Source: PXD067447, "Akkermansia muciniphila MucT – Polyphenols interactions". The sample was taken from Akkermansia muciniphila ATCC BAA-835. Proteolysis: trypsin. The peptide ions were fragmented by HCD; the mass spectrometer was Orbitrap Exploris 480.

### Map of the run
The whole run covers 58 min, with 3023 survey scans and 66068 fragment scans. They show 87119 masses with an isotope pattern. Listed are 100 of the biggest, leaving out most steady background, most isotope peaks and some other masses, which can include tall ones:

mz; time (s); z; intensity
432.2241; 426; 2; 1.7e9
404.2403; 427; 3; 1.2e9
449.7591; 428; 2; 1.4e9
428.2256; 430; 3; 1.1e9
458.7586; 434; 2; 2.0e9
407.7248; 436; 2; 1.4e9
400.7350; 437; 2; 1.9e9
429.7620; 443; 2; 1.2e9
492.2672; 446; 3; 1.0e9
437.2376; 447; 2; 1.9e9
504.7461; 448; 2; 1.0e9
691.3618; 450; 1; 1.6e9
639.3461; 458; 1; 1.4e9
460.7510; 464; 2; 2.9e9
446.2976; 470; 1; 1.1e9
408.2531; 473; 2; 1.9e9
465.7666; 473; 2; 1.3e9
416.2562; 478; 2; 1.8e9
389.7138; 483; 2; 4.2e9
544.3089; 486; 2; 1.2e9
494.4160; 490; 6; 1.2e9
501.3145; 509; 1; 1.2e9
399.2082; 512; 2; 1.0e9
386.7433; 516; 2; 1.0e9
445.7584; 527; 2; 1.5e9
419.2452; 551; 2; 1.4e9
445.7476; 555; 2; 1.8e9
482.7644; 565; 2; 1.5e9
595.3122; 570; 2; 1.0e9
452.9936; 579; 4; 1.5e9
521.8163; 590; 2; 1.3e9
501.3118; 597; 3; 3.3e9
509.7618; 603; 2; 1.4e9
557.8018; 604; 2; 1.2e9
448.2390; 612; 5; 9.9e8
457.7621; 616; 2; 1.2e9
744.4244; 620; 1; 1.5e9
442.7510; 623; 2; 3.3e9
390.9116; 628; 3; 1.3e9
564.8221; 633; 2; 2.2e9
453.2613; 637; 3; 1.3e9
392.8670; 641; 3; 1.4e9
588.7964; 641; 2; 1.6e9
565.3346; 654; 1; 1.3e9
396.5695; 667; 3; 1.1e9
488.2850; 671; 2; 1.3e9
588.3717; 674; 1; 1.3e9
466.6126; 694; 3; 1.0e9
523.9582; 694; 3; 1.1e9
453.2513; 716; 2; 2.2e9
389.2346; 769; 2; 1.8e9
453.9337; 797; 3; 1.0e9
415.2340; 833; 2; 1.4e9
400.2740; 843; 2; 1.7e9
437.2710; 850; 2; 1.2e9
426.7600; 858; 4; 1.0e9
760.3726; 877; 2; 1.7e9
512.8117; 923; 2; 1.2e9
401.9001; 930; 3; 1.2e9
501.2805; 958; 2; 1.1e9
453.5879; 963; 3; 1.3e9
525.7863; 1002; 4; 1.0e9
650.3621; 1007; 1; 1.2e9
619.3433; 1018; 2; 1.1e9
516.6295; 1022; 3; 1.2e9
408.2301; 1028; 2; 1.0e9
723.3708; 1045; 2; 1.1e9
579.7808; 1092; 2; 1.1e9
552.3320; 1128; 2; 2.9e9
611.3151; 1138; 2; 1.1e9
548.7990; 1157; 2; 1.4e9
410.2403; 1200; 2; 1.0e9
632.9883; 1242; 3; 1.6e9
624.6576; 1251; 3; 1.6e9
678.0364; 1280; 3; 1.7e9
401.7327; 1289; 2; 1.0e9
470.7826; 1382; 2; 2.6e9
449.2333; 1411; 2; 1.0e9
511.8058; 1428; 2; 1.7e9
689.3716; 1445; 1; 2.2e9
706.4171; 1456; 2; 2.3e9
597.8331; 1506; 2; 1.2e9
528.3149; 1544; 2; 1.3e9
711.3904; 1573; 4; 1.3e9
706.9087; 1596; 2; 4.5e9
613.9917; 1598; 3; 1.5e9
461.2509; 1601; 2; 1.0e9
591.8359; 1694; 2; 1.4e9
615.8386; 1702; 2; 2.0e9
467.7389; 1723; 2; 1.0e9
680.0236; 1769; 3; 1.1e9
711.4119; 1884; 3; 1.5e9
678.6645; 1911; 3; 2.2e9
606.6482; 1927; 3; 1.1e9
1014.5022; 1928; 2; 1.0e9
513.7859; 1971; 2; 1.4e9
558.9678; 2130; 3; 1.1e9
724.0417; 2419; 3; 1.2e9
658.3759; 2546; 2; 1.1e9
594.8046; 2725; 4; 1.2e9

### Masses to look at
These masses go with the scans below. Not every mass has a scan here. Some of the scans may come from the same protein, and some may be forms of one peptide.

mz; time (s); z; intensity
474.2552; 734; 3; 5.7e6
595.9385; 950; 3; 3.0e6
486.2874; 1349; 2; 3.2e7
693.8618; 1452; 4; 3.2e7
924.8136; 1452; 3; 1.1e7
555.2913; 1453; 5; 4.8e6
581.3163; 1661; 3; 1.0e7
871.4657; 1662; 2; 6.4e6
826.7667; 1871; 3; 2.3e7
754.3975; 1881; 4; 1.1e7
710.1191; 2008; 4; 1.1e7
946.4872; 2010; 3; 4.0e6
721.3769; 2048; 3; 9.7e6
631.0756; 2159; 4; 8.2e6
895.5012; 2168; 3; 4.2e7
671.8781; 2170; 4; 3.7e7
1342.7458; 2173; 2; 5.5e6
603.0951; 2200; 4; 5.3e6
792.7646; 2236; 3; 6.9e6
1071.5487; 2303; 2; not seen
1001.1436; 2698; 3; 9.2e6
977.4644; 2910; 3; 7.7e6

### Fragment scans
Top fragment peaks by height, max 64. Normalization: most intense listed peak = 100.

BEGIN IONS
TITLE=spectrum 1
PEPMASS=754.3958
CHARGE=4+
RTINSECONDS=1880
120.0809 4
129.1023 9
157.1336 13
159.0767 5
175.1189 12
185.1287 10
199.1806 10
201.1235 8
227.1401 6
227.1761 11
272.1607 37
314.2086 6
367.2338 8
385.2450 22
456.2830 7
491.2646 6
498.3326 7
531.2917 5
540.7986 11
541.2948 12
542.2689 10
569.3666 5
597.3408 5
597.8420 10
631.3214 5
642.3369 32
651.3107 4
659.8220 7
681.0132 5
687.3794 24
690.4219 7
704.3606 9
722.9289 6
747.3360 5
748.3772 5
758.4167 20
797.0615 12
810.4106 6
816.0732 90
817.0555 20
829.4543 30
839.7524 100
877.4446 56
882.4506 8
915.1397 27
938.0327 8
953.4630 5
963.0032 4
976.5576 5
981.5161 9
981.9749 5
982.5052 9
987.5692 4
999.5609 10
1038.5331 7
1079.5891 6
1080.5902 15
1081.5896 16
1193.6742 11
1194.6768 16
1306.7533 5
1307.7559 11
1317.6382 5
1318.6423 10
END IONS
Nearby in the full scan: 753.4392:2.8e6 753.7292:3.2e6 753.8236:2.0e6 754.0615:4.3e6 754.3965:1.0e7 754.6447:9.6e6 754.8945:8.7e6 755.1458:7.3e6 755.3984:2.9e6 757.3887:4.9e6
Peptide: SAILLAGMFADGTTTVRQPAVTRDHTER [high]
From: 3-phosphoshikimate 1-carboxyvinyltransferase (aroA, B2UN97)
Labelled peaks:
120.0809  immonium F
159.0767  b2
175.1189  y1
199.1806  int. IL-CO
201.1235  int. TV
227.1761  int. IL
272.1607  b3
367.2338  b4-H2O
385.2450  b4
498.3326  b5
542.2689  y4
569.3666  b6
642.3369  y17^3
704.3606  y19^3
797.0615  y21^3
816.0732  y22^3
839.7524  y23^3
877.4446  y24^3
915.1397  y25^3
963.0032  y17^2
Probable co-eluting peptide: AIINRMGFNNEGIAAGVENIR (3+, m/z 753.73): b2 185.1287, y4 531.2917, y6 687.3794, y7 758.4167, y8 829.4543, y10 999.5609, b12 1317.6382

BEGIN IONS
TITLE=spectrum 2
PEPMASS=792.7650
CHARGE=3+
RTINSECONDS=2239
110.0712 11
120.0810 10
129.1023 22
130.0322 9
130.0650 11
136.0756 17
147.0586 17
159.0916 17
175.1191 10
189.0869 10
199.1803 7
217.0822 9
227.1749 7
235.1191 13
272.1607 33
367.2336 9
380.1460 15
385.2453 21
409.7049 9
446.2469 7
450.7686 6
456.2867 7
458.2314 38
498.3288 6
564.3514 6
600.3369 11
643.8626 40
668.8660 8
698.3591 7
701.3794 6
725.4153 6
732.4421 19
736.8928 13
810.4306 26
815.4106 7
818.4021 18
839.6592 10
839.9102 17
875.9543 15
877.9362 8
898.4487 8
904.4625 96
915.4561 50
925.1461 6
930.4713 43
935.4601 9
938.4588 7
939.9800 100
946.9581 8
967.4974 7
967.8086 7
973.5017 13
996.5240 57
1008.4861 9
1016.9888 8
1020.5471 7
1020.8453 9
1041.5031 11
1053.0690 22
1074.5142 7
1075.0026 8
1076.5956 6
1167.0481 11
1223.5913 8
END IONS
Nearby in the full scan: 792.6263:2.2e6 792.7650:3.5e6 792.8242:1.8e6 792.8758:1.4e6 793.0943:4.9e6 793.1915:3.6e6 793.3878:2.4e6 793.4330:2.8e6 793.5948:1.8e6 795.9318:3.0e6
Relative to scan 1, the neutral mass is about 638.28 Da lighter. Recurring here: scan 1's b3, b4, b5 and y1. Moved by the same mass, divided by the ion's charge: that scan's y17^2 to 643.8626 (y12^2 here).
Peptide: SAILLAGMFADGTTTVRQPAVTR [high]
From: 3-phosphoshikimate 1-carboxyvinyltransferase (aroA, B2UN97)
Labelled peaks:
120.0810  immonium F
175.1191  y1
199.1803  int. IL-CO
227.1749  int. IL
272.1607  b3
367.2336  b4-H2O
385.2453  b4
498.3288  b5
643.8626  y12^2
701.3794  y13^2
736.8928  y14^2
810.4306  y15^2
875.9543  y16^2
904.4625  y17^2
939.9800  y18^2
996.5240  y19^2
1053.0690  y20^2

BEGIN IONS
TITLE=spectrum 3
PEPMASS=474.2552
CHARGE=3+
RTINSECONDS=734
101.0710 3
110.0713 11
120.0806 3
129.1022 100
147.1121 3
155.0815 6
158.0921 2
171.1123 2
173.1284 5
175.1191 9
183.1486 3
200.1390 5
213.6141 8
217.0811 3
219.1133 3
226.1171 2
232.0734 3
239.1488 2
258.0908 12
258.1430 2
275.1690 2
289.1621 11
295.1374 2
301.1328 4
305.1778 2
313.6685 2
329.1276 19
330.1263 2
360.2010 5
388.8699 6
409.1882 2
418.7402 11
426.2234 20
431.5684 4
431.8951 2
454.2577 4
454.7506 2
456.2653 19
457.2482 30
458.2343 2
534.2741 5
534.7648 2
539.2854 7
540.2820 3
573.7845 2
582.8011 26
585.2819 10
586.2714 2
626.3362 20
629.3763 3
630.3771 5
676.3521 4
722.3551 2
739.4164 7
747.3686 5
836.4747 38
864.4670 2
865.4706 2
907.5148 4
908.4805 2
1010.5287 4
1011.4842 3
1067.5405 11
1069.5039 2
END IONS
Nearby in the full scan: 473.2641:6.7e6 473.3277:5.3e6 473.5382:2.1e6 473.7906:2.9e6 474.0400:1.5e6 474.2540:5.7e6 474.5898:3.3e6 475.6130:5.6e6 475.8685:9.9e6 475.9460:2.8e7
Peptide: GAKPGCAPLSIHGGR [very high]
From: 3-phosphoshikimate 1-carboxyvinyltransferase (aroA, B2UN97)
Labelled peaks:
101.0710  a2
110.0713  immonium H
120.0806  b3-H2O^2
155.0815  int. PG
158.0921  y1-NH3
175.1191  y1
200.1390  int. AK
213.6141  y4^2
232.0734  int. GCA
239.1488  b3-H2O
258.0908  int. PGC
289.1621  y3
313.6685  y6^2
329.1276  int. PGCA
388.8699  y12^3
418.7402  y8^2
426.2234  y4
431.5684  y13^3
454.2577  y9^2
534.2741  y11^2
582.8011  y12^2
585.2819  b7
626.3362  y6
739.4164  y7
836.4747  y8
907.5148  y9
1010.5287  y10
1067.5405  y11

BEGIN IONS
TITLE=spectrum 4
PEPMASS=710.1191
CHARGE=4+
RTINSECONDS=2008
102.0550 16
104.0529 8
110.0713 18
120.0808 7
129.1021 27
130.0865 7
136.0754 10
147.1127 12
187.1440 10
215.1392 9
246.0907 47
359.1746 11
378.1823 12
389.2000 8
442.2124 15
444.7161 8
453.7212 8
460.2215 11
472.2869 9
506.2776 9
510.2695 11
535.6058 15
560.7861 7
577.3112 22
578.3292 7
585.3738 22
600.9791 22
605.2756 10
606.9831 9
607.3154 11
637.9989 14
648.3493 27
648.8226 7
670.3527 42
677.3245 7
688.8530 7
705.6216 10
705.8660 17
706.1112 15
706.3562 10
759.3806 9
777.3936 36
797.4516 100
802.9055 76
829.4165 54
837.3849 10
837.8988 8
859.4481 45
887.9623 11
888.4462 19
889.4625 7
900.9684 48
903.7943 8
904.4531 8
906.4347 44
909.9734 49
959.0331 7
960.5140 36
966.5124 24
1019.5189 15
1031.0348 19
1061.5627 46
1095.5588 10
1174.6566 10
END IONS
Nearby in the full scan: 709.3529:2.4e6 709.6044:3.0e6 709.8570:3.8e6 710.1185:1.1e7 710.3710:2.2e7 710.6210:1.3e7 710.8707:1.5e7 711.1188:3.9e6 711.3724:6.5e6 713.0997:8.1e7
Peptide: STKRPGSDLRYDLDITLEEAAKGCAK [high]
From: Chaperone protein DnaJ (dnaJ, B2UL09)
Labelled peaks:
102.0550  immonium E
129.1021  y1-H2O
130.0865  y1-NH3
136.0754  immonium Y
147.1127  y1
187.1440  int. IT-CO
215.1392  int. IT
378.1823  y4
389.2000  y8^2
444.7161  y9-H2O^2
453.7212  y9^2
506.2776  y5
535.6058  b14^3
560.7861  y11^2
577.3112  y6
606.9831  b16^3
607.3154  b16^3 13C
648.3493  y7
670.3527  y18^3
688.8530  b12^2
705.6216  precursor-H2O^4
705.8660  precursor-NH3^4
706.1112  precursor-NH3^4 13C
706.3562  precursor-NH3^4 13C2
759.3806  y8-H2O
777.3936  y8
802.9055  b14^2
829.4165  b8
859.4481  b15^2
900.9684  b16-H2O^2
906.4347  y9
909.9734  b16^2
966.5124  b17^2
1019.5189  y10
1031.0348  b18^2
1095.5588  b19^2

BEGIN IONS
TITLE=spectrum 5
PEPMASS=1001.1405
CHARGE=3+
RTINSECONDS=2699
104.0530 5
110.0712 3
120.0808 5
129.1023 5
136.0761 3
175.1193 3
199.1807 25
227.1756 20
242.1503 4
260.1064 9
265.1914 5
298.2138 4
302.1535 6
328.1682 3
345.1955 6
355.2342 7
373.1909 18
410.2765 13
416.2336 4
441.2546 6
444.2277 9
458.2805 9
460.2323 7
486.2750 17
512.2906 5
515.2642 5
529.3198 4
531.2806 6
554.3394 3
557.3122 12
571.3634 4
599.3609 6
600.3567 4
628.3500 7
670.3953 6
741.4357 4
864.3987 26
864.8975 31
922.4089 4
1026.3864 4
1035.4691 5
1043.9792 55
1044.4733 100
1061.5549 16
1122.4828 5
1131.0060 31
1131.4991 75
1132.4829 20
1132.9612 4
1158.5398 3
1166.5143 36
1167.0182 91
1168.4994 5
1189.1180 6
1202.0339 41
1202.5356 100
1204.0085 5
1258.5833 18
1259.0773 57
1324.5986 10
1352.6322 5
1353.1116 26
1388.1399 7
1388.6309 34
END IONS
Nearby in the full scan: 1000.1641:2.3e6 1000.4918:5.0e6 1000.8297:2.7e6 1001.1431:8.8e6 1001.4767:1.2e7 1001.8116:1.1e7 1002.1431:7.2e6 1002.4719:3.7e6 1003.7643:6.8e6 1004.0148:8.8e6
Peptide: LLAGMLAAC(+71.04)PFDSEMFGDASLSSRPMGR [low]
From: 3-phosphoshikimate 1-carboxyvinyltransferase (aroA, B2UN97), if the peptide is right
Labelled peaks:
104.0530  immonium M
120.0808  immonium F
175.1193  y1
199.1807  a2
227.1756  b2
242.1503  int. LAG
260.1064  int. AGM
298.2138  b3
302.1535  int. GML
355.2342  b4
373.1909  int. LAGM
458.2805  a5
460.2323  y4
486.2750  b5
531.2806  y10^2
571.3634  a6
599.3609  b6
670.3953  b7
741.4357  b8
864.3987  y16^2
864.8975  y16^2 13C
1035.4691  y19-NH3^2
1043.9792  y19^2
1044.4733  y19^2 13C
1061.5549  y10
1122.4828  y20-NH3^2
1131.0060  y20^2
1131.4991  y20^2 13C
1166.5143  y21^2
1167.0182  y21^2 13C
1202.0339  y22^2
1202.5356  y22^2 13C
1258.5833  y23^2
1388.1399  y26^2

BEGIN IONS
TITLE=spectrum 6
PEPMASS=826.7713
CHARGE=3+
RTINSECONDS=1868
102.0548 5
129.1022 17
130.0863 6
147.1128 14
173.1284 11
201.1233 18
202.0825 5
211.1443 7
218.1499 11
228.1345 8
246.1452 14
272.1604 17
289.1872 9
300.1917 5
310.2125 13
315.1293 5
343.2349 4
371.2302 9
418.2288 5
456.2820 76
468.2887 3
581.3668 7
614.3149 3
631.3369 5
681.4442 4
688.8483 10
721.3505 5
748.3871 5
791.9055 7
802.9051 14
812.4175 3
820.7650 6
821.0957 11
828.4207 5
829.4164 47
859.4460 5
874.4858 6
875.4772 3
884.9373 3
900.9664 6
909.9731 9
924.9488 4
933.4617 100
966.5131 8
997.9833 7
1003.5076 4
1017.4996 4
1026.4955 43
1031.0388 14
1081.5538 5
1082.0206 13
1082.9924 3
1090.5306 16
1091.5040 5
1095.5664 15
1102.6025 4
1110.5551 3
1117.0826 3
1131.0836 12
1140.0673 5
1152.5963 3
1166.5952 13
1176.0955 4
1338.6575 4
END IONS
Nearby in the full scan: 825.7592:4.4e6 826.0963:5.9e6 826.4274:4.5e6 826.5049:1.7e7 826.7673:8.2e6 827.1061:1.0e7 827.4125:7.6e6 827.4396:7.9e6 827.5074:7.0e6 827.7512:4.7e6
Compared with scan 4, this peptide measures about 359.16 Da lighter. The peaks in common include scan 4's b12^2, b14^2, b15^2, b16^2, b17^2, b18^2, b19^2 and y1. Moved by the same mass: scan 4's y6 to 218.1499 (y2 here), y7 to 289.1872 (y3 here), y8 to 418.2288 (y4 here).
Peptide: STKRPGSDLRYDLDITLEEAAK [very high]
From: Chaperone protein DnaJ (dnaJ, B2UL09)
Labelled peaks:
102.0548  immonium E
129.1022  y1-H2O
130.0863  y1-NH3
147.1128  y1
201.1233  y2-NH3
218.1499  y2
272.1604  y3-NH3
289.1872  y3
418.2288  y4
631.3369  b11^2
688.8483  b12^2
802.9051  b14^2
820.7650  precursor-H2O^3
821.0957  precursor-NH3^3
829.4164  b8
859.4460  b15^2
874.4858  y8
900.9664  b16-H2O^2
909.9731  b16^2
966.5131  b17^2
1003.5076  y18^2
1031.0388  b18^2
1081.5538  y19^2
1095.5664  b19^2
1102.6025  y10
1131.0836  b20^2
1166.5952  b21^2

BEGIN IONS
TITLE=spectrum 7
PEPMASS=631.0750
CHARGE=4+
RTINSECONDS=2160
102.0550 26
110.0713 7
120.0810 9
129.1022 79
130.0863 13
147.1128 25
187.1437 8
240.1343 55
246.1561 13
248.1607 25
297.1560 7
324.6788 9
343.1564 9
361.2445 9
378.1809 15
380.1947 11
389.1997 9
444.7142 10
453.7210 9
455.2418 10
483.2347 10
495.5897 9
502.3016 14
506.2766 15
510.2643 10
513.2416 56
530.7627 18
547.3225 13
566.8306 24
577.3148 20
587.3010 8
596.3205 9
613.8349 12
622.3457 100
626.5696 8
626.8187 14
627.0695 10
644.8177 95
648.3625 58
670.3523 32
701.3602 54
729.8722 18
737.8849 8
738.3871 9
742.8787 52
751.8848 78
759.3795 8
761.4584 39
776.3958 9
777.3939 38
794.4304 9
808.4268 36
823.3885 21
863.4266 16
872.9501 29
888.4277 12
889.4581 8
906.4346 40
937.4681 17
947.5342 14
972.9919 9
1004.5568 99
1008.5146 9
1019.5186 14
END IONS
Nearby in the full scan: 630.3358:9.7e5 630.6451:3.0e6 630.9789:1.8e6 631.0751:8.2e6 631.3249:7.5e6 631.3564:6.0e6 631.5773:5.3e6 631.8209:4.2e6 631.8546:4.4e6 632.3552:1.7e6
Against scan 4, the neutral mass is about 316.18 Da lighter. The peaks in common include scan 4's y5, y6, y8, y8^2, y9, y9^2, y10 and y18^3. Moved by the same mass, divided by the ion's charge: that scan's b8 to 513.2416 (b5 here), b12^2 to 530.7627 (b9^2 here), b14^2 to 644.8177 (b11^2 here), b15^2 to 701.3602 (b12^2 here), b16^2 to 751.8848 (b13^2 here).
Peptide: RPGSDLRYDLDITLEEAAKGCAK [very high]
From: Chaperone protein DnaJ (dnaJ, B2UL09)
Labelled peaks:
102.0550  immonium E
129.1022  y1-H2O
130.0863  y1-NH3
147.1128  y1
324.6788  y7^2
378.1809  y4
380.1947  y8-H2O^2
389.1997  y8^2
444.7142  y9-H2O^2
453.7210  y9^2
506.2766  y5
510.2643  y10^2
513.2416  b5
530.7627  b9^2
577.3148  y6
587.3010  b10^2
626.5696  precursor-H2O^4
626.8187  precursor-NH3^4
627.0695  precursor-NH3^4 13C
644.8177  b11^2
670.3523  y18^3
701.3602  b12^2
742.8787  b13-H2O^2
751.8848  b13^2
759.3795  y8-H2O
777.3939  y8
808.4268  b14^2
872.9501  b15^2
888.4277  y9-H2O
906.4346  y9
937.4681  b16^2
972.9919  b17^2
1008.5146  b18^2
1019.5186  y10
Probable co-eluting peptide: EKGWLTWITK (2+, m/z 631.36): y2 248.1607, y3 361.2445, y4 547.3225, y6 761.4584, y7 947.5342, y8 1004.5568

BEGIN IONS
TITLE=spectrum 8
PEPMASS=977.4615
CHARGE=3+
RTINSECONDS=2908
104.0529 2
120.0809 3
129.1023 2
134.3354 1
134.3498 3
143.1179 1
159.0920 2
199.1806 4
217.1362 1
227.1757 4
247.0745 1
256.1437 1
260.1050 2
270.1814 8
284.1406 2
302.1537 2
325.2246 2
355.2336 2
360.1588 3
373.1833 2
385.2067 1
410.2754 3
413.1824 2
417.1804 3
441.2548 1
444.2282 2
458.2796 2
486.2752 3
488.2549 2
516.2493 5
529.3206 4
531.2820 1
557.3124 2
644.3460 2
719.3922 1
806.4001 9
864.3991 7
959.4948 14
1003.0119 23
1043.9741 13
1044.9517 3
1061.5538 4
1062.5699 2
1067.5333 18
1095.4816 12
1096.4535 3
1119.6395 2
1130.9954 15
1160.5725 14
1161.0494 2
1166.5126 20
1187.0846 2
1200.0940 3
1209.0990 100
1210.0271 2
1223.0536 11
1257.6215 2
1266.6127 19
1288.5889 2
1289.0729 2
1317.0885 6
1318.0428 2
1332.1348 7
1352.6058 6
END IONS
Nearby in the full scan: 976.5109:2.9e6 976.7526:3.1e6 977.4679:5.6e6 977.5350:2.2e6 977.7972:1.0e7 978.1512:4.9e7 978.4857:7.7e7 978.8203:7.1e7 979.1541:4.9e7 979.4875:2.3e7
Peptide: LLAGMLAACPFDSEMFGDASLSSRPMGR [high]
From: 3-phosphoshikimate 1-carboxyvinyltransferase (aroA, B2UN97)
Labelled peaks:
104.0529  immonium M
120.0809  immonium F
199.1806  a2
227.1757  b2
260.1050  int. AGM
302.1537  int. GML
355.2336  b4
360.1588  int. PFD
458.2796  a5
486.2752  b5
531.2820  y10^2
864.3991  y16^2
1043.9741  y19^2
1061.5538  y10
1095.4816  y20^2
1130.9954  y21^2
1166.5126  y22^2
1223.0536  y23^2
1288.5889  y24^2
1317.0885  y25^2
1352.6058  y26^2
Probable co-eluting peptide: VGLMDPWESPYYIILNANPDDRTPR (3+, m/z 978.15): b3 270.1814, b5 516.2493, y4 529.3206, y5 644.3460

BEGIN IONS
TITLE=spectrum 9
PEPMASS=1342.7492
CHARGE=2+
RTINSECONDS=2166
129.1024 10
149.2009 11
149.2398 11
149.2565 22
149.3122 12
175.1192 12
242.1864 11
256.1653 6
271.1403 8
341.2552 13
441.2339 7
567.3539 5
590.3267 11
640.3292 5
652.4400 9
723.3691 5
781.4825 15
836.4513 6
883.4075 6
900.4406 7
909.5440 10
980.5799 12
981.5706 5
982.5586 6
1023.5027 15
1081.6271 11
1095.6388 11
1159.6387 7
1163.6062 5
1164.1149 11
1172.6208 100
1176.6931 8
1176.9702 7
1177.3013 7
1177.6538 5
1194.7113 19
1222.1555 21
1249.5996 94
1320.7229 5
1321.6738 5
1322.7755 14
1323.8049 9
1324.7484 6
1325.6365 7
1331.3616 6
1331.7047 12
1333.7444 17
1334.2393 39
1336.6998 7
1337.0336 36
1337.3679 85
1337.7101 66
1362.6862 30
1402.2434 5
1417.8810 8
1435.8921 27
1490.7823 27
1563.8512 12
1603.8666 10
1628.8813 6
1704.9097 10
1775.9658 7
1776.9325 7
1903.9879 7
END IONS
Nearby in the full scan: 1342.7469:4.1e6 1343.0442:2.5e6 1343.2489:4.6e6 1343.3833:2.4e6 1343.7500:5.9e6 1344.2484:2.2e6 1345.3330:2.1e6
Peptide: LKVPTLEGAATIKLPEGTQNGMIFR [very high]
From: Chaperone protein DnaJ (dnaJ, B2UL09)
Labelled peaks:
175.1192  y1
242.1864  b2
341.2552  b3
441.2339  int. PTLE
652.4400  b6
781.4825  b7
909.5440  b9
980.5799  b10
1023.5027  y9
1081.6271  b11
1163.6062  y22-H2O^2
1164.1149  y22-NH3^2
1172.6208  y22^2
1176.6931  b12-H2O
1194.7113  b12
1222.1555  y23^2
1249.5996  y11
1333.7444  precursor-H2O^2
1334.2393  precursor-NH3^2
1362.6862  y12
1417.8810  b14-H2O
1435.8921  b14
1490.7823  y13
1603.8666  y14
1704.9097  y15
Probable co-eluting peptide: QAAIDSGKEPIIGVNKYRLEQEAQIDILEVDNTTVR (3+, m/z 1342.72): b3 271.1403, y5 590.3267, b9 900.4406, y10 1159.6387

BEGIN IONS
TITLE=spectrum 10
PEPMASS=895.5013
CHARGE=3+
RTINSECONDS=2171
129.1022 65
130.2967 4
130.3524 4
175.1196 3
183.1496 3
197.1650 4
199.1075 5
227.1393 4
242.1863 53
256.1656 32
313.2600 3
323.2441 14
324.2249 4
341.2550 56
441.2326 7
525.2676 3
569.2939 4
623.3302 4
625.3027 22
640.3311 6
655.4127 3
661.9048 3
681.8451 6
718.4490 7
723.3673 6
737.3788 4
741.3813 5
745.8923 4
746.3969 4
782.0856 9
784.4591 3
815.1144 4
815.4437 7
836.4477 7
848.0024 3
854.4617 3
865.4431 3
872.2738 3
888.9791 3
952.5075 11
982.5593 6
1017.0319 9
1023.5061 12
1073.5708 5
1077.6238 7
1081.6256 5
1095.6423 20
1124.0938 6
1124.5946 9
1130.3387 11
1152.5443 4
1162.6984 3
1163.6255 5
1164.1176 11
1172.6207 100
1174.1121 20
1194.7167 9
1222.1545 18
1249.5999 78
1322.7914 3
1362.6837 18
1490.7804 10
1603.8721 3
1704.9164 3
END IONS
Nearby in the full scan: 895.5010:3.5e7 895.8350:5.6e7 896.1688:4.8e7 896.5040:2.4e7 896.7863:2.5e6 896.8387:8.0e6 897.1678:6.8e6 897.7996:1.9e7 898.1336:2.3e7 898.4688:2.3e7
The same neutral mass as scan 9, at another charge and at about the same time. Recurring here: scan 9's y9, y11, y12, y13, y14, y15, y22^2 and y23^2.
Peptide: LKVPTLEGAATIKLPEGTQNGMIFR [very high]
From: Chaperone protein DnaJ (dnaJ, B2UL09)
Labelled peaks:
175.1196  y1
199.1075  int. PT
242.1863  b2
313.2600  a3
323.2441  b3-H2O
324.2249  b3-NH3
341.2550  b3
441.2326  int. PTLE
569.2939  int. PTLEGA
623.3302  y5
625.3027  y11^2
661.9048  b13^2
681.8451  y12^2
718.4490  b14^2
737.3788  y6
745.8923  y13^2
746.3969  y13^2 13C
782.0856  y22^3
865.4431  y7
952.5075  y18^2
1017.0319  y19^2
1023.5061  y9
1073.5708  y20^2
1081.6256  b11
1124.0938  y21^2
1124.5946  y21^2 13C
1152.5443  y10
1163.6255  y22-H2O^2
1164.1176  y22-NH3^2
1172.6207  y22^2
1194.7167  b12
1222.1545  y23^2
1249.5999  y11
1362.6837  y12
1490.7804  y13
1603.8721  y14
1704.9164  y15

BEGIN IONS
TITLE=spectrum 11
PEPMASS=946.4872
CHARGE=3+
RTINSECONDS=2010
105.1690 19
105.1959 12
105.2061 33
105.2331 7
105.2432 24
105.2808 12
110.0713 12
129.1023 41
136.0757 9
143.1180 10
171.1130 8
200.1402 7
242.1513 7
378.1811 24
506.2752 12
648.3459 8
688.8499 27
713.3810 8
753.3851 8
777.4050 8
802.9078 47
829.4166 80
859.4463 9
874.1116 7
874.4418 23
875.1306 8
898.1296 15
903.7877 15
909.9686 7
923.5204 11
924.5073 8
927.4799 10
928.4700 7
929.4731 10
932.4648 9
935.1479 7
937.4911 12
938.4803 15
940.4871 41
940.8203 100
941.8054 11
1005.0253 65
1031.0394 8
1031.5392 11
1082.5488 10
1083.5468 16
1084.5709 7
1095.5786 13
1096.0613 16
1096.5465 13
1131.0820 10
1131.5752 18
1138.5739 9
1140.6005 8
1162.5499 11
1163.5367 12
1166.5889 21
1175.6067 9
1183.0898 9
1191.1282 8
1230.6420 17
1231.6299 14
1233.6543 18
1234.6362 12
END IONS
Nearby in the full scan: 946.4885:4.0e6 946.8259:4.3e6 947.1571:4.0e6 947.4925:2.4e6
Same neutral mass as scan 4, in a different charge state and at about the same time. Shared peaks include that scan's b12^2, b14^2, b15^2, b16^2, b18^2, y4, y5 and y7.
Peptide: STKRPGSDLRYDLDITLEEAAKGCAK [high]
From: Chaperone protein DnaJ (dnaJ, B2UL09)
Labelled peaks:
129.1023  y1-H2O
136.0757  immonium Y
200.1402  y2-H2O
378.1811  y4
506.2752  y5
648.3459  y7
688.8499  b12^2
802.9078  b14^2
829.4166  b8
859.4463  b15^2
909.9686  b16^2
940.4871  precursor-H2O^3
940.8203  precursor-NH3^3
1005.0253  y18^2
1031.0394  b18^2
1031.5392  b18^2 13C
1131.0820  b20^2
1131.5752  b20^2 13C
1166.5889  b21^2
1183.0898  y22^2
1230.6420  b22^2
1233.6543  y12

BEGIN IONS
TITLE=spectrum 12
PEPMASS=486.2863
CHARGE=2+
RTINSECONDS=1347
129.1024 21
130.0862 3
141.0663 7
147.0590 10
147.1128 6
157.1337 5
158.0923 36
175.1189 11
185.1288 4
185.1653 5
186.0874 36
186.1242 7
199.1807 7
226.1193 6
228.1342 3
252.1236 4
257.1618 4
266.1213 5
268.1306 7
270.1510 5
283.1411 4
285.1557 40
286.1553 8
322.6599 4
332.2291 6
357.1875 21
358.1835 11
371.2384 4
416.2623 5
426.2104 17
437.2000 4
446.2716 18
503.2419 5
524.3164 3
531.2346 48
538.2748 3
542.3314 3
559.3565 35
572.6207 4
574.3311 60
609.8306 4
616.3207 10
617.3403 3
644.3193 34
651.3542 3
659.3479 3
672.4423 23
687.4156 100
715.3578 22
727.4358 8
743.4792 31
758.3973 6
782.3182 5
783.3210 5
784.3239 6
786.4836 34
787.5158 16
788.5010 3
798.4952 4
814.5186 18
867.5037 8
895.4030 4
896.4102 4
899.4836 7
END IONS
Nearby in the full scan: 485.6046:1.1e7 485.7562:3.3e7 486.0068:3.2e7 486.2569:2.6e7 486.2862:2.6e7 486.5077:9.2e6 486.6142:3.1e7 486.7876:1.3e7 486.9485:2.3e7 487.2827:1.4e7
Peptide: NAVISALQR [very high]
From: 3-phosphoshikimate 1-carboxyvinyltransferase (aroA, B2UN97)
Labelled peaks:
158.0923  a2
175.1189  y1
186.0874  b2
257.1618  a3
268.1306  b3-NH3
285.1557  b3
416.2623  y3
574.3311  y5
687.4156  y6
786.4836  y7

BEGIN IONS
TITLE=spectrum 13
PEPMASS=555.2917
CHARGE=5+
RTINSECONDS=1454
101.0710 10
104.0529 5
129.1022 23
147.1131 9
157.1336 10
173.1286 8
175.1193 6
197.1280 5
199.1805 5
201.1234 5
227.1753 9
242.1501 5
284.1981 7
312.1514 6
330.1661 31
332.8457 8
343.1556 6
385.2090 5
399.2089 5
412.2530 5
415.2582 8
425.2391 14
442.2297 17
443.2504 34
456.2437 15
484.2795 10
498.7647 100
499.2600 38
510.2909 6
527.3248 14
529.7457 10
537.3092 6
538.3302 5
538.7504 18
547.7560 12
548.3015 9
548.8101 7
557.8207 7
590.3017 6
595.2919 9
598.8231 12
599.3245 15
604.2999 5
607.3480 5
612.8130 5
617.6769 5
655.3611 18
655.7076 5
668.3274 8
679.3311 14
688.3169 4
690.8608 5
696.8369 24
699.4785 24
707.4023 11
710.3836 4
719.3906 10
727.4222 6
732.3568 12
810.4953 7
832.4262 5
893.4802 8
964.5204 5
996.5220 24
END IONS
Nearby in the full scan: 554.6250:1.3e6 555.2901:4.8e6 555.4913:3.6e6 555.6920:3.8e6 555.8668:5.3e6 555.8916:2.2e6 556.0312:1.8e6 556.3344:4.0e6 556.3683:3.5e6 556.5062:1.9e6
Peptide: MNLHSHSISSLQGALTVPGDKSISHR [high]
From: 3-phosphoshikimate 1-carboxyvinyltransferase (aroA, B2UN97)
Labelled peaks:
101.0710  immonium Q
104.0529  immonium M
173.1286  int. SI-CO
175.1193  y1
197.1280  int. VP
201.1234  int. SI
242.1501  int. LQ
332.8457  y9^3
399.2089  y3
498.7647  y9^2
538.7504  b10-H2O^2
547.7560  b10^2
548.3015  y10^2
595.2919  b11-H2O^2
598.8231  y11^2
599.3245  y5
604.2999  b11^2
655.3611  y12^2
668.3274  b12^2
688.3169  b13-NH3^2
696.8369  b13^2
719.3906  y14^2
727.4222  y6
732.3568  b14^2
996.5220  y9

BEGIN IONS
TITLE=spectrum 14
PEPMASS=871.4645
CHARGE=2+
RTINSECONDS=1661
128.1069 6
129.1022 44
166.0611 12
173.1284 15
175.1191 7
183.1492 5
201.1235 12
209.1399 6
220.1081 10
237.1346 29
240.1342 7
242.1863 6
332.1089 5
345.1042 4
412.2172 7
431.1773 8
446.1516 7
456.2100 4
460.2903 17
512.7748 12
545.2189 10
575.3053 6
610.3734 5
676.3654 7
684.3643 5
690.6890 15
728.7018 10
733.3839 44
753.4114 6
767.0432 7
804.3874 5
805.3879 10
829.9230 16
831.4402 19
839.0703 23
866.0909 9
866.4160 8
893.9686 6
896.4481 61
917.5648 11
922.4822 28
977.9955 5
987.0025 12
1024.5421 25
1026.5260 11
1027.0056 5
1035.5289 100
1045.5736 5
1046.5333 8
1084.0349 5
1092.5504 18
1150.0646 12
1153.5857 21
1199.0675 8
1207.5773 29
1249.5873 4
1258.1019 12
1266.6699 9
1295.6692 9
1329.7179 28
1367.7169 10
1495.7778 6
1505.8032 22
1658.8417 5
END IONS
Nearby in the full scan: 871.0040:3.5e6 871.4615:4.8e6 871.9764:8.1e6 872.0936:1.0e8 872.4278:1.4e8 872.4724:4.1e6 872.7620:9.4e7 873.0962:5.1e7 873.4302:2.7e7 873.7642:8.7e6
Peptide: VHPISYTLPMASAQVK [high]
From: 3-phosphoshikimate 1-carboxyvinyltransferase (aroA, B2UN97)
Labelled peaks:
129.1022  y1-H2O
209.1399  a2
237.1346  b2
753.4114  y14^2
831.4402  y8
1045.5736  y10
1295.6692  y12
1505.8032  y14
Probable co-eluting peptide: VTDDNPEGKYQTLEKYGTDLTAR (3+, m/z 872.09): y1 175.1191, b2 201.1235, b4 431.1773, y4 460.2903, b5 545.2189, y6 676.3654, y7 733.3839, y8 896.4481, y9 1024.5421, y10 1153.5857, y11 1266.6699, y12 1367.7169, y13 1495.7778, y14 1658.8417

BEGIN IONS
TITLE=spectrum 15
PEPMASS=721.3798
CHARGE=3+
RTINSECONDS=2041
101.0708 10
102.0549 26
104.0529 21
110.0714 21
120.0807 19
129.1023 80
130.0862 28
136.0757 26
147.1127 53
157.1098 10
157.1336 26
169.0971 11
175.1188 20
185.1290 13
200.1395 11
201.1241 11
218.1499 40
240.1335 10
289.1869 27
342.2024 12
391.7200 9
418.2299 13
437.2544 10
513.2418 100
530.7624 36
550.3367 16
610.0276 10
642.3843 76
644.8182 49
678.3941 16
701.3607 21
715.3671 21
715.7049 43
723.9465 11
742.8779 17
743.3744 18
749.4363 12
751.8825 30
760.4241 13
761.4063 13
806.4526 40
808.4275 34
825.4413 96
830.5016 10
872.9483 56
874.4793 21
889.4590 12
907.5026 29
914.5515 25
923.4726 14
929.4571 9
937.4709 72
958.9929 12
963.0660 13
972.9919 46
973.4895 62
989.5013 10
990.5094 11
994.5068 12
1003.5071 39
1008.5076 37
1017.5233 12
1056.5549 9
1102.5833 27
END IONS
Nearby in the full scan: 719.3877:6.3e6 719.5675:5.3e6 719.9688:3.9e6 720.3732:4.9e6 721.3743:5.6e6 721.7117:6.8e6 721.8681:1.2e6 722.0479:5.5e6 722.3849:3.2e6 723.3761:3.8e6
Against scan 6, this peptide measures about 316.17 Da lighter. Shared peaks include that scan's y1, y2, y3, y4 and y18^2. Moved by the same mass, divided by the ion's charge: scan 6's b8 to 513.2418 (b5 here), b12^2 to 530.7624 (b9^2 here), b14^2 to 644.8182 (b11^2 here), b15^2 to 701.3607 (b12^2 here), b16^2 to 751.8825 (b13^2 here).
Peptide: RPGSDLRYDLDITLEEAAK [very high]
From: Chaperone protein DnaJ (dnaJ, B2UL09)
Labelled peaks:
102.0549  immonium E
129.1023  y1-H2O
130.0862  y1-NH3
136.0757  immonium Y
147.1127  y1
200.1395  y2-H2O
201.1241  y2-NH3
218.1499  y2
289.1869  y3
342.2024  int. LDI
391.7200  b7^2
418.2299  y4
513.2418  b5
530.7624  b9^2
644.8182  b11^2
701.3607  b12^2
715.3671  precursor-H2O^3
715.7049  precursor-NH3^3
742.8779  b13-H2O^2
743.3744  b13-NH3^2
751.8825  b13^2
761.4063  y7
808.4275  b14^2
825.4413  y14^2
872.9483  b15^2
937.4709  b16^2
972.9919  b17^2
973.4895  b17^2 13C
994.5068  y18-H2O^2
1003.5071  y18^2
1008.5076  b18^2

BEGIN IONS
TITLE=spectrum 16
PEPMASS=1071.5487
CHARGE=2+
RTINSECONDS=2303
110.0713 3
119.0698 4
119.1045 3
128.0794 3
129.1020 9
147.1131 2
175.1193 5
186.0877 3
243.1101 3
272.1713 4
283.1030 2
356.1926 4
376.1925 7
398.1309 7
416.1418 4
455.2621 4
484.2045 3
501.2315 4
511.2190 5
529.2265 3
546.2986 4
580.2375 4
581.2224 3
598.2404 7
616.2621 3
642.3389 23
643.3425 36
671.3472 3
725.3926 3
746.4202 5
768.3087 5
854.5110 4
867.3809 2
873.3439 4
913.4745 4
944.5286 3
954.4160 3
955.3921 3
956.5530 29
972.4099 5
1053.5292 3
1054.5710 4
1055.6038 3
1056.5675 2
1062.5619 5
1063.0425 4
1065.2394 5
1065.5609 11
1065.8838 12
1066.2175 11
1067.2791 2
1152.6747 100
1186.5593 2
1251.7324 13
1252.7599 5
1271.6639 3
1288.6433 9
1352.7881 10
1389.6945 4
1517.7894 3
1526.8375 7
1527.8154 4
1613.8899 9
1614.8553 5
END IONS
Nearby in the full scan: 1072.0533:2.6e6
Peptide: EGNDLSC(+71.04)TVPVPLSLAVSGGR [high]
From: Chaperone protein DnaJ (dnaJ, B2UL09)
Labelled peaks:
175.1193  y1
283.1030  b3-H2O
376.1925  y4
398.1309  b4-H2O
416.1418  b4
501.2315  a5
511.2190  b5-H2O
529.2265  b5
546.2986  y6
598.2404  b6-H2O
616.2621  b6
746.4202  y8
873.3439  b8-H2O
956.5530  y10
972.4099  b9-H2O
1063.0425  precursor-NH3^2
1152.6747  y12
1186.5593  b11
1251.7324  y13
1352.7881  y14
1526.8375  y15
1613.8899  y16

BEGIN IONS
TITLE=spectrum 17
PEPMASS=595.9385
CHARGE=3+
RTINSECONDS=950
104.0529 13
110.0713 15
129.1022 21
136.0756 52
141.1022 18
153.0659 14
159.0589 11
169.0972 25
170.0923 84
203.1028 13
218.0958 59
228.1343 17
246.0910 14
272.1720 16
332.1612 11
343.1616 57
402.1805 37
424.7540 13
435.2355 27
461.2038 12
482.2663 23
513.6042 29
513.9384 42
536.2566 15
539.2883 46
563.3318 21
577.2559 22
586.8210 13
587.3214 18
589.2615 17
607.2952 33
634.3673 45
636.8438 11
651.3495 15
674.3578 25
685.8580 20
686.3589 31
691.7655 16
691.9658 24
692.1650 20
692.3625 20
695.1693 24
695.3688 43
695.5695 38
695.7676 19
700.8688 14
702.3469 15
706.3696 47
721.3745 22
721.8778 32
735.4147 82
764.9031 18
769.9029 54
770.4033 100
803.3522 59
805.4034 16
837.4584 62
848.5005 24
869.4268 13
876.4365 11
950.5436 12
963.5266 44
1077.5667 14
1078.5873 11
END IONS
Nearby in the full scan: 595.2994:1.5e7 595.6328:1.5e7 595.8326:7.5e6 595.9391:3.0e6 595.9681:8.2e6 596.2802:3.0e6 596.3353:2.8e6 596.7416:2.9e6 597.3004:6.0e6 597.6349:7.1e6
Peptide: NGGHAVAVYNPEDETGR [high]
From: Haloacid dehalogenase-like hydrolase (Amuc_0680, B2UPY2)
Labelled peaks:
110.0713  immonium H
136.0756  immonium Y
402.1805  y7^2
536.2566  b6
577.2559  y5
607.2952  b7
706.3696  b8
803.3522  y7
869.4268  b9
Probable co-eluting peptide: LNDLTAKYPR (2+, m/z 595.83): b2 228.1343, y2 272.1720, b3 343.1616, y3 435.2355, y4 563.3318, y5 634.3673, y6 735.4147, y7 848.5005, y8 963.5266, y9 1077.5667

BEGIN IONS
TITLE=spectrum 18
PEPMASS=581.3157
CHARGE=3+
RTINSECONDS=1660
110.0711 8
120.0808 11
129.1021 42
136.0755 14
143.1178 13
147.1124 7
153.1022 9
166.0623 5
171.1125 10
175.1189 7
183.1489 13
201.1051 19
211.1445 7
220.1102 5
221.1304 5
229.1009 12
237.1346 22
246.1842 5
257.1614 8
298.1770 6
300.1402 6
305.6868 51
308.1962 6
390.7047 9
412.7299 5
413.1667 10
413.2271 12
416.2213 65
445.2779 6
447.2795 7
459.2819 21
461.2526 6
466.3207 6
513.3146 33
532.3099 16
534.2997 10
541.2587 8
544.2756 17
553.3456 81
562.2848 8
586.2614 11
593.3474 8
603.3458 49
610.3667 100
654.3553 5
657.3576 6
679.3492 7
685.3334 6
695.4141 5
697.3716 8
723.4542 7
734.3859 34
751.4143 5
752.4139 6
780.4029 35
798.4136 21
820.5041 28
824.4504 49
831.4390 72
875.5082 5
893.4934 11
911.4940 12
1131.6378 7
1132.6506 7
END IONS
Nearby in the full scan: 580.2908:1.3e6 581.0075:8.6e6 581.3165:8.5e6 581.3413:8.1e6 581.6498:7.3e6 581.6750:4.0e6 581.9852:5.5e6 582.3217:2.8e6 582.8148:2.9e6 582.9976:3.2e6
Peptide: VHPISYTLPMASAQVK [very high]
From: 3-phosphoshikimate 1-carboxyvinyltransferase (aroA, B2UN97)
Labelled peaks:
110.0711  immonium H
129.1021  y1-H2O
136.0755  immonium Y
147.1124  y1
237.1346  b2
246.1842  y2
298.1770  int. PIS
300.1402  int. PMA
390.7047  b7-H2O^2
416.2213  y8^2
445.2779  y4
447.2795  b4
532.3099  y5
534.2997  b5
562.2848  int. PISYT
586.2614  int. PMASAQ
603.3458  y6
679.3492  b6-H2O
697.3716  b6
734.3859  y7
780.4029  b7-H2O
798.4136  b7
831.4390  y8
893.4934  b8-H2O
911.4940  b8
Probable co-eluting peptide: GLLKPGEEPPLPPGAIR (3+, m/z 581.01): b2 171.1125, y1 175.1189, y5 513.3146, y6 610.3667, y7 723.4542, y8 820.5041, b8 824.4504, b11 1131.6378

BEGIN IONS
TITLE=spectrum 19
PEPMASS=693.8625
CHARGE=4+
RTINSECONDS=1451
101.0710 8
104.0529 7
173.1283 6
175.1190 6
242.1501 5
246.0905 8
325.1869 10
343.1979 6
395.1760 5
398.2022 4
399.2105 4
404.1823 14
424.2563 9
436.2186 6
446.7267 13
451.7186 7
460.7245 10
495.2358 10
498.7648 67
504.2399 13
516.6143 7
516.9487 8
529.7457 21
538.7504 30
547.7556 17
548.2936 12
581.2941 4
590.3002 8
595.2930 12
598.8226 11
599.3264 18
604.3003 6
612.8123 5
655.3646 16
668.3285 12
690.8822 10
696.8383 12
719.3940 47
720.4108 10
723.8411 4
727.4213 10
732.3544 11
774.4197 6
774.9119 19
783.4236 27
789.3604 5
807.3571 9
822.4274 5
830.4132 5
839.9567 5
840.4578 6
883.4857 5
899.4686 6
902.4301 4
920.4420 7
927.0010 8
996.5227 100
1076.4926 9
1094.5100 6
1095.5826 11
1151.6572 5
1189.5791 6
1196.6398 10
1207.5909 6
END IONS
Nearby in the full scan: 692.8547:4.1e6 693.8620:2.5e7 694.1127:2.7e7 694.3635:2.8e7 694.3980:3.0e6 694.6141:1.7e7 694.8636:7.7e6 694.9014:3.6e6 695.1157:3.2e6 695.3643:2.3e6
Same neutral mass as scan 13, in a different charge state and at about the same time. The peaks in common include that scan's y5, y6, y9, y9^2, y10^2, y11^2, y12^2 and y14^2.
Peptide: MNLHSHSISSLQGALTVPGDKSISHR [very high]
From: 3-phosphoshikimate 1-carboxyvinyltransferase (aroA, B2UN97)
Labelled peaks:
101.0710  immonium Q
104.0529  immonium M
175.1190  y1
242.1501  int. LQ
246.0905  b2
343.1979  int. GALT
395.1760  b7-H2O^2
398.2022  int. PGDK
399.2105  y3
404.1823  b7^2
451.7186  b8-H2O^2
460.7245  b8^2
495.2358  b9-H2O^2
498.7648  y9^2
504.2399  b9^2
538.7504  b10-H2O^2
547.7556  b10^2
548.2936  y10^2
595.2930  b11-H2O^2
598.8226  y11^2
599.3264  y5
604.3003  b11^2
655.3646  y12^2
668.3285  b12^2
690.8822  y13^2
696.8383  b13^2
719.3940  y14^2
723.8411  b14-NH3^2
727.4213  y6
732.3544  b14^2
774.4197  y15-H2O^2
774.9119  y15-NH3^2
783.4236  y15^2
807.3571  b7
830.4132  b16-H2O^2
883.4857  y17^2
899.4686  y8
902.4301  b8-H2O
920.4420  b8
927.0010  y18^2
996.5227  y9
1076.4926  b10-H2O
1094.5100  b10
1095.5826  y10
1189.5791  b11-H2O
1196.6398  y11
1207.5909  b11

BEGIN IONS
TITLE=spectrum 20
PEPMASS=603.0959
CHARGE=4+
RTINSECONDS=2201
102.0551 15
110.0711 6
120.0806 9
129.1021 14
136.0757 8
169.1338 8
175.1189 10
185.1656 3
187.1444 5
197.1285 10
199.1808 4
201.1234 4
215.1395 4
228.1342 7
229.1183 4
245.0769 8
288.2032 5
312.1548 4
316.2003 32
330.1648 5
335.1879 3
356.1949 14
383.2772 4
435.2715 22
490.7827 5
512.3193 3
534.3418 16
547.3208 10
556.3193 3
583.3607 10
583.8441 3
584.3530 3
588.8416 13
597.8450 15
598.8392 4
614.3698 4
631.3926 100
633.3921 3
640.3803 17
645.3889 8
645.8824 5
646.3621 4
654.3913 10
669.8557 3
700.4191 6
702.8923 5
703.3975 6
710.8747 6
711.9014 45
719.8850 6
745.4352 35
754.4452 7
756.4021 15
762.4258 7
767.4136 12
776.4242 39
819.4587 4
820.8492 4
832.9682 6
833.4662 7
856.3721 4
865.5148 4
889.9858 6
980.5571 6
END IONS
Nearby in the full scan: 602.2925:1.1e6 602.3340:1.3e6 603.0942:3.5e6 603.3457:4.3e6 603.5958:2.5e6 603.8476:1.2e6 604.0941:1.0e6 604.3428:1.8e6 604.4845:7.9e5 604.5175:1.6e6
Peptide: LLREAGPKDLTLDELNPVFLR [very high]
From: ATP-dependent dethiobiotin synthetase BioD (bioD, B2UNC5)
Labelled peaks:
102.0551  immonium E
120.0806  immonium F
169.1338  int. PV-CO
175.1189  y1
187.1444  int. LT-CO
197.1285  int. PV
199.1808  a2
201.1234  int. DL-CO
215.1395  int. LT
228.1342  int. LN
229.1183  int. DL
245.0769  int. DE
288.2032  y2
312.1548  int. DLT-H2O
316.2003  y5^2
330.1648  int. DLT
383.2772  b3
435.2715  y3
490.7827  b9^2
512.3193  b4
534.3418  y4
547.3208  b10^2
583.3607  b5
588.8416  b11-H2O^2
597.8450  b11^2
598.8392  precursor-NH3^4
614.3698  y5-NH3
631.3926  y5
640.3803  b6
645.3889  b12-H2O^2
654.3913  b12^2
702.8923  b13-H2O^2
703.3975  b13-H2O^2 13C
711.9014  b13^2
745.4352  y6
767.4136  b14-H2O^2
776.4242  b14^2
832.9682  b15^2
833.4662  b15^2 13C
889.9858  b16^2
980.5571  b9

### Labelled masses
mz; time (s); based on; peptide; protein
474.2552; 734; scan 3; GAKPGCAPLSIHGGR; aroA
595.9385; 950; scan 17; NGGHAVAVYNPEDETGR; Haloacid dehalogenase-like hydrolase (B2UPY2)
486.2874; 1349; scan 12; NAVISALQR; aroA
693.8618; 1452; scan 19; MNLHSHSISSLQGALTVPGDKSISHR; aroA
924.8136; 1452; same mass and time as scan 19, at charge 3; MNLHSHSISSLQGALTVPGDKSISHR; aroA
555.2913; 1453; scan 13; MNLHSHSISSLQGALTVPGDKSISHR; aroA
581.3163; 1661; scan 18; VHPISYTLPMASAQVK; aroA
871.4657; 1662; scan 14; VHPISYTLPMASAQVK; aroA
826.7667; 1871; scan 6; STKRPGSDLRYDLDITLEEAAK; dnaJ
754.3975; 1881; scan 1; SAILLAGMFADGTTTVRQPAVTRDHTER; aroA
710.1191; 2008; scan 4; STKRPGSDLRYDLDITLEEAAKGCAK; dnaJ
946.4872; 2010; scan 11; STKRPGSDLRYDLDITLEEAAKGCAK; dnaJ
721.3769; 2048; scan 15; RPGSDLRYDLDITLEEAAK; dnaJ
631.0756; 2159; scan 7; RPGSDLRYDLDITLEEAAKGCAK; dnaJ
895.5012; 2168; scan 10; LKVPTLEGAATIKLPEGTQNGMIFR; dnaJ
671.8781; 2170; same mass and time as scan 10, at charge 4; LKVPTLEGAATIKLPEGTQNGMIFR; dnaJ
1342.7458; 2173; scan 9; LKVPTLEGAATIKLPEGTQNGMIFR; dnaJ
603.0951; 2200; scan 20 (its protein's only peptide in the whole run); LLREAGPKDLTLDELNPVFLR; bioD (rests on one peptide)
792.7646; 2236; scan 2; SAILLAGMFADGTTTVRQPAVTR; aroA
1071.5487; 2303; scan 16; EGNDLSC(+71.04)TVPVPLSLAVSGGR; dnaJ
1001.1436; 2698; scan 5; LLAGMLAAC(+71.04)PFDSEMFGDASLSSRPMGR (only a guess); aroA, if the peptide is right
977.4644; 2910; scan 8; LLAGMLAACPFDSEMFGDASLSSRPMGR; aroA

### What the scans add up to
- Scans 1, 2, 3, 8, 12, 13, 14, 18 and 19: 7 peptides of 3-phosphoshikimate 1-carboxyvinyltransferase (aroA, B2UN97). These scans cover residues 1-26, 104-131, 147-205 and 270-278 of its 435 residues. Scan 5 may belong here too.
- Scans 4, 6, 7, 9, 10, 11, 15 and 16: 6 peptides of Chaperone protein DnaJ (dnaJ, B2UL09). These scans cover residues 122-147 and 273-318 of its 385 residues.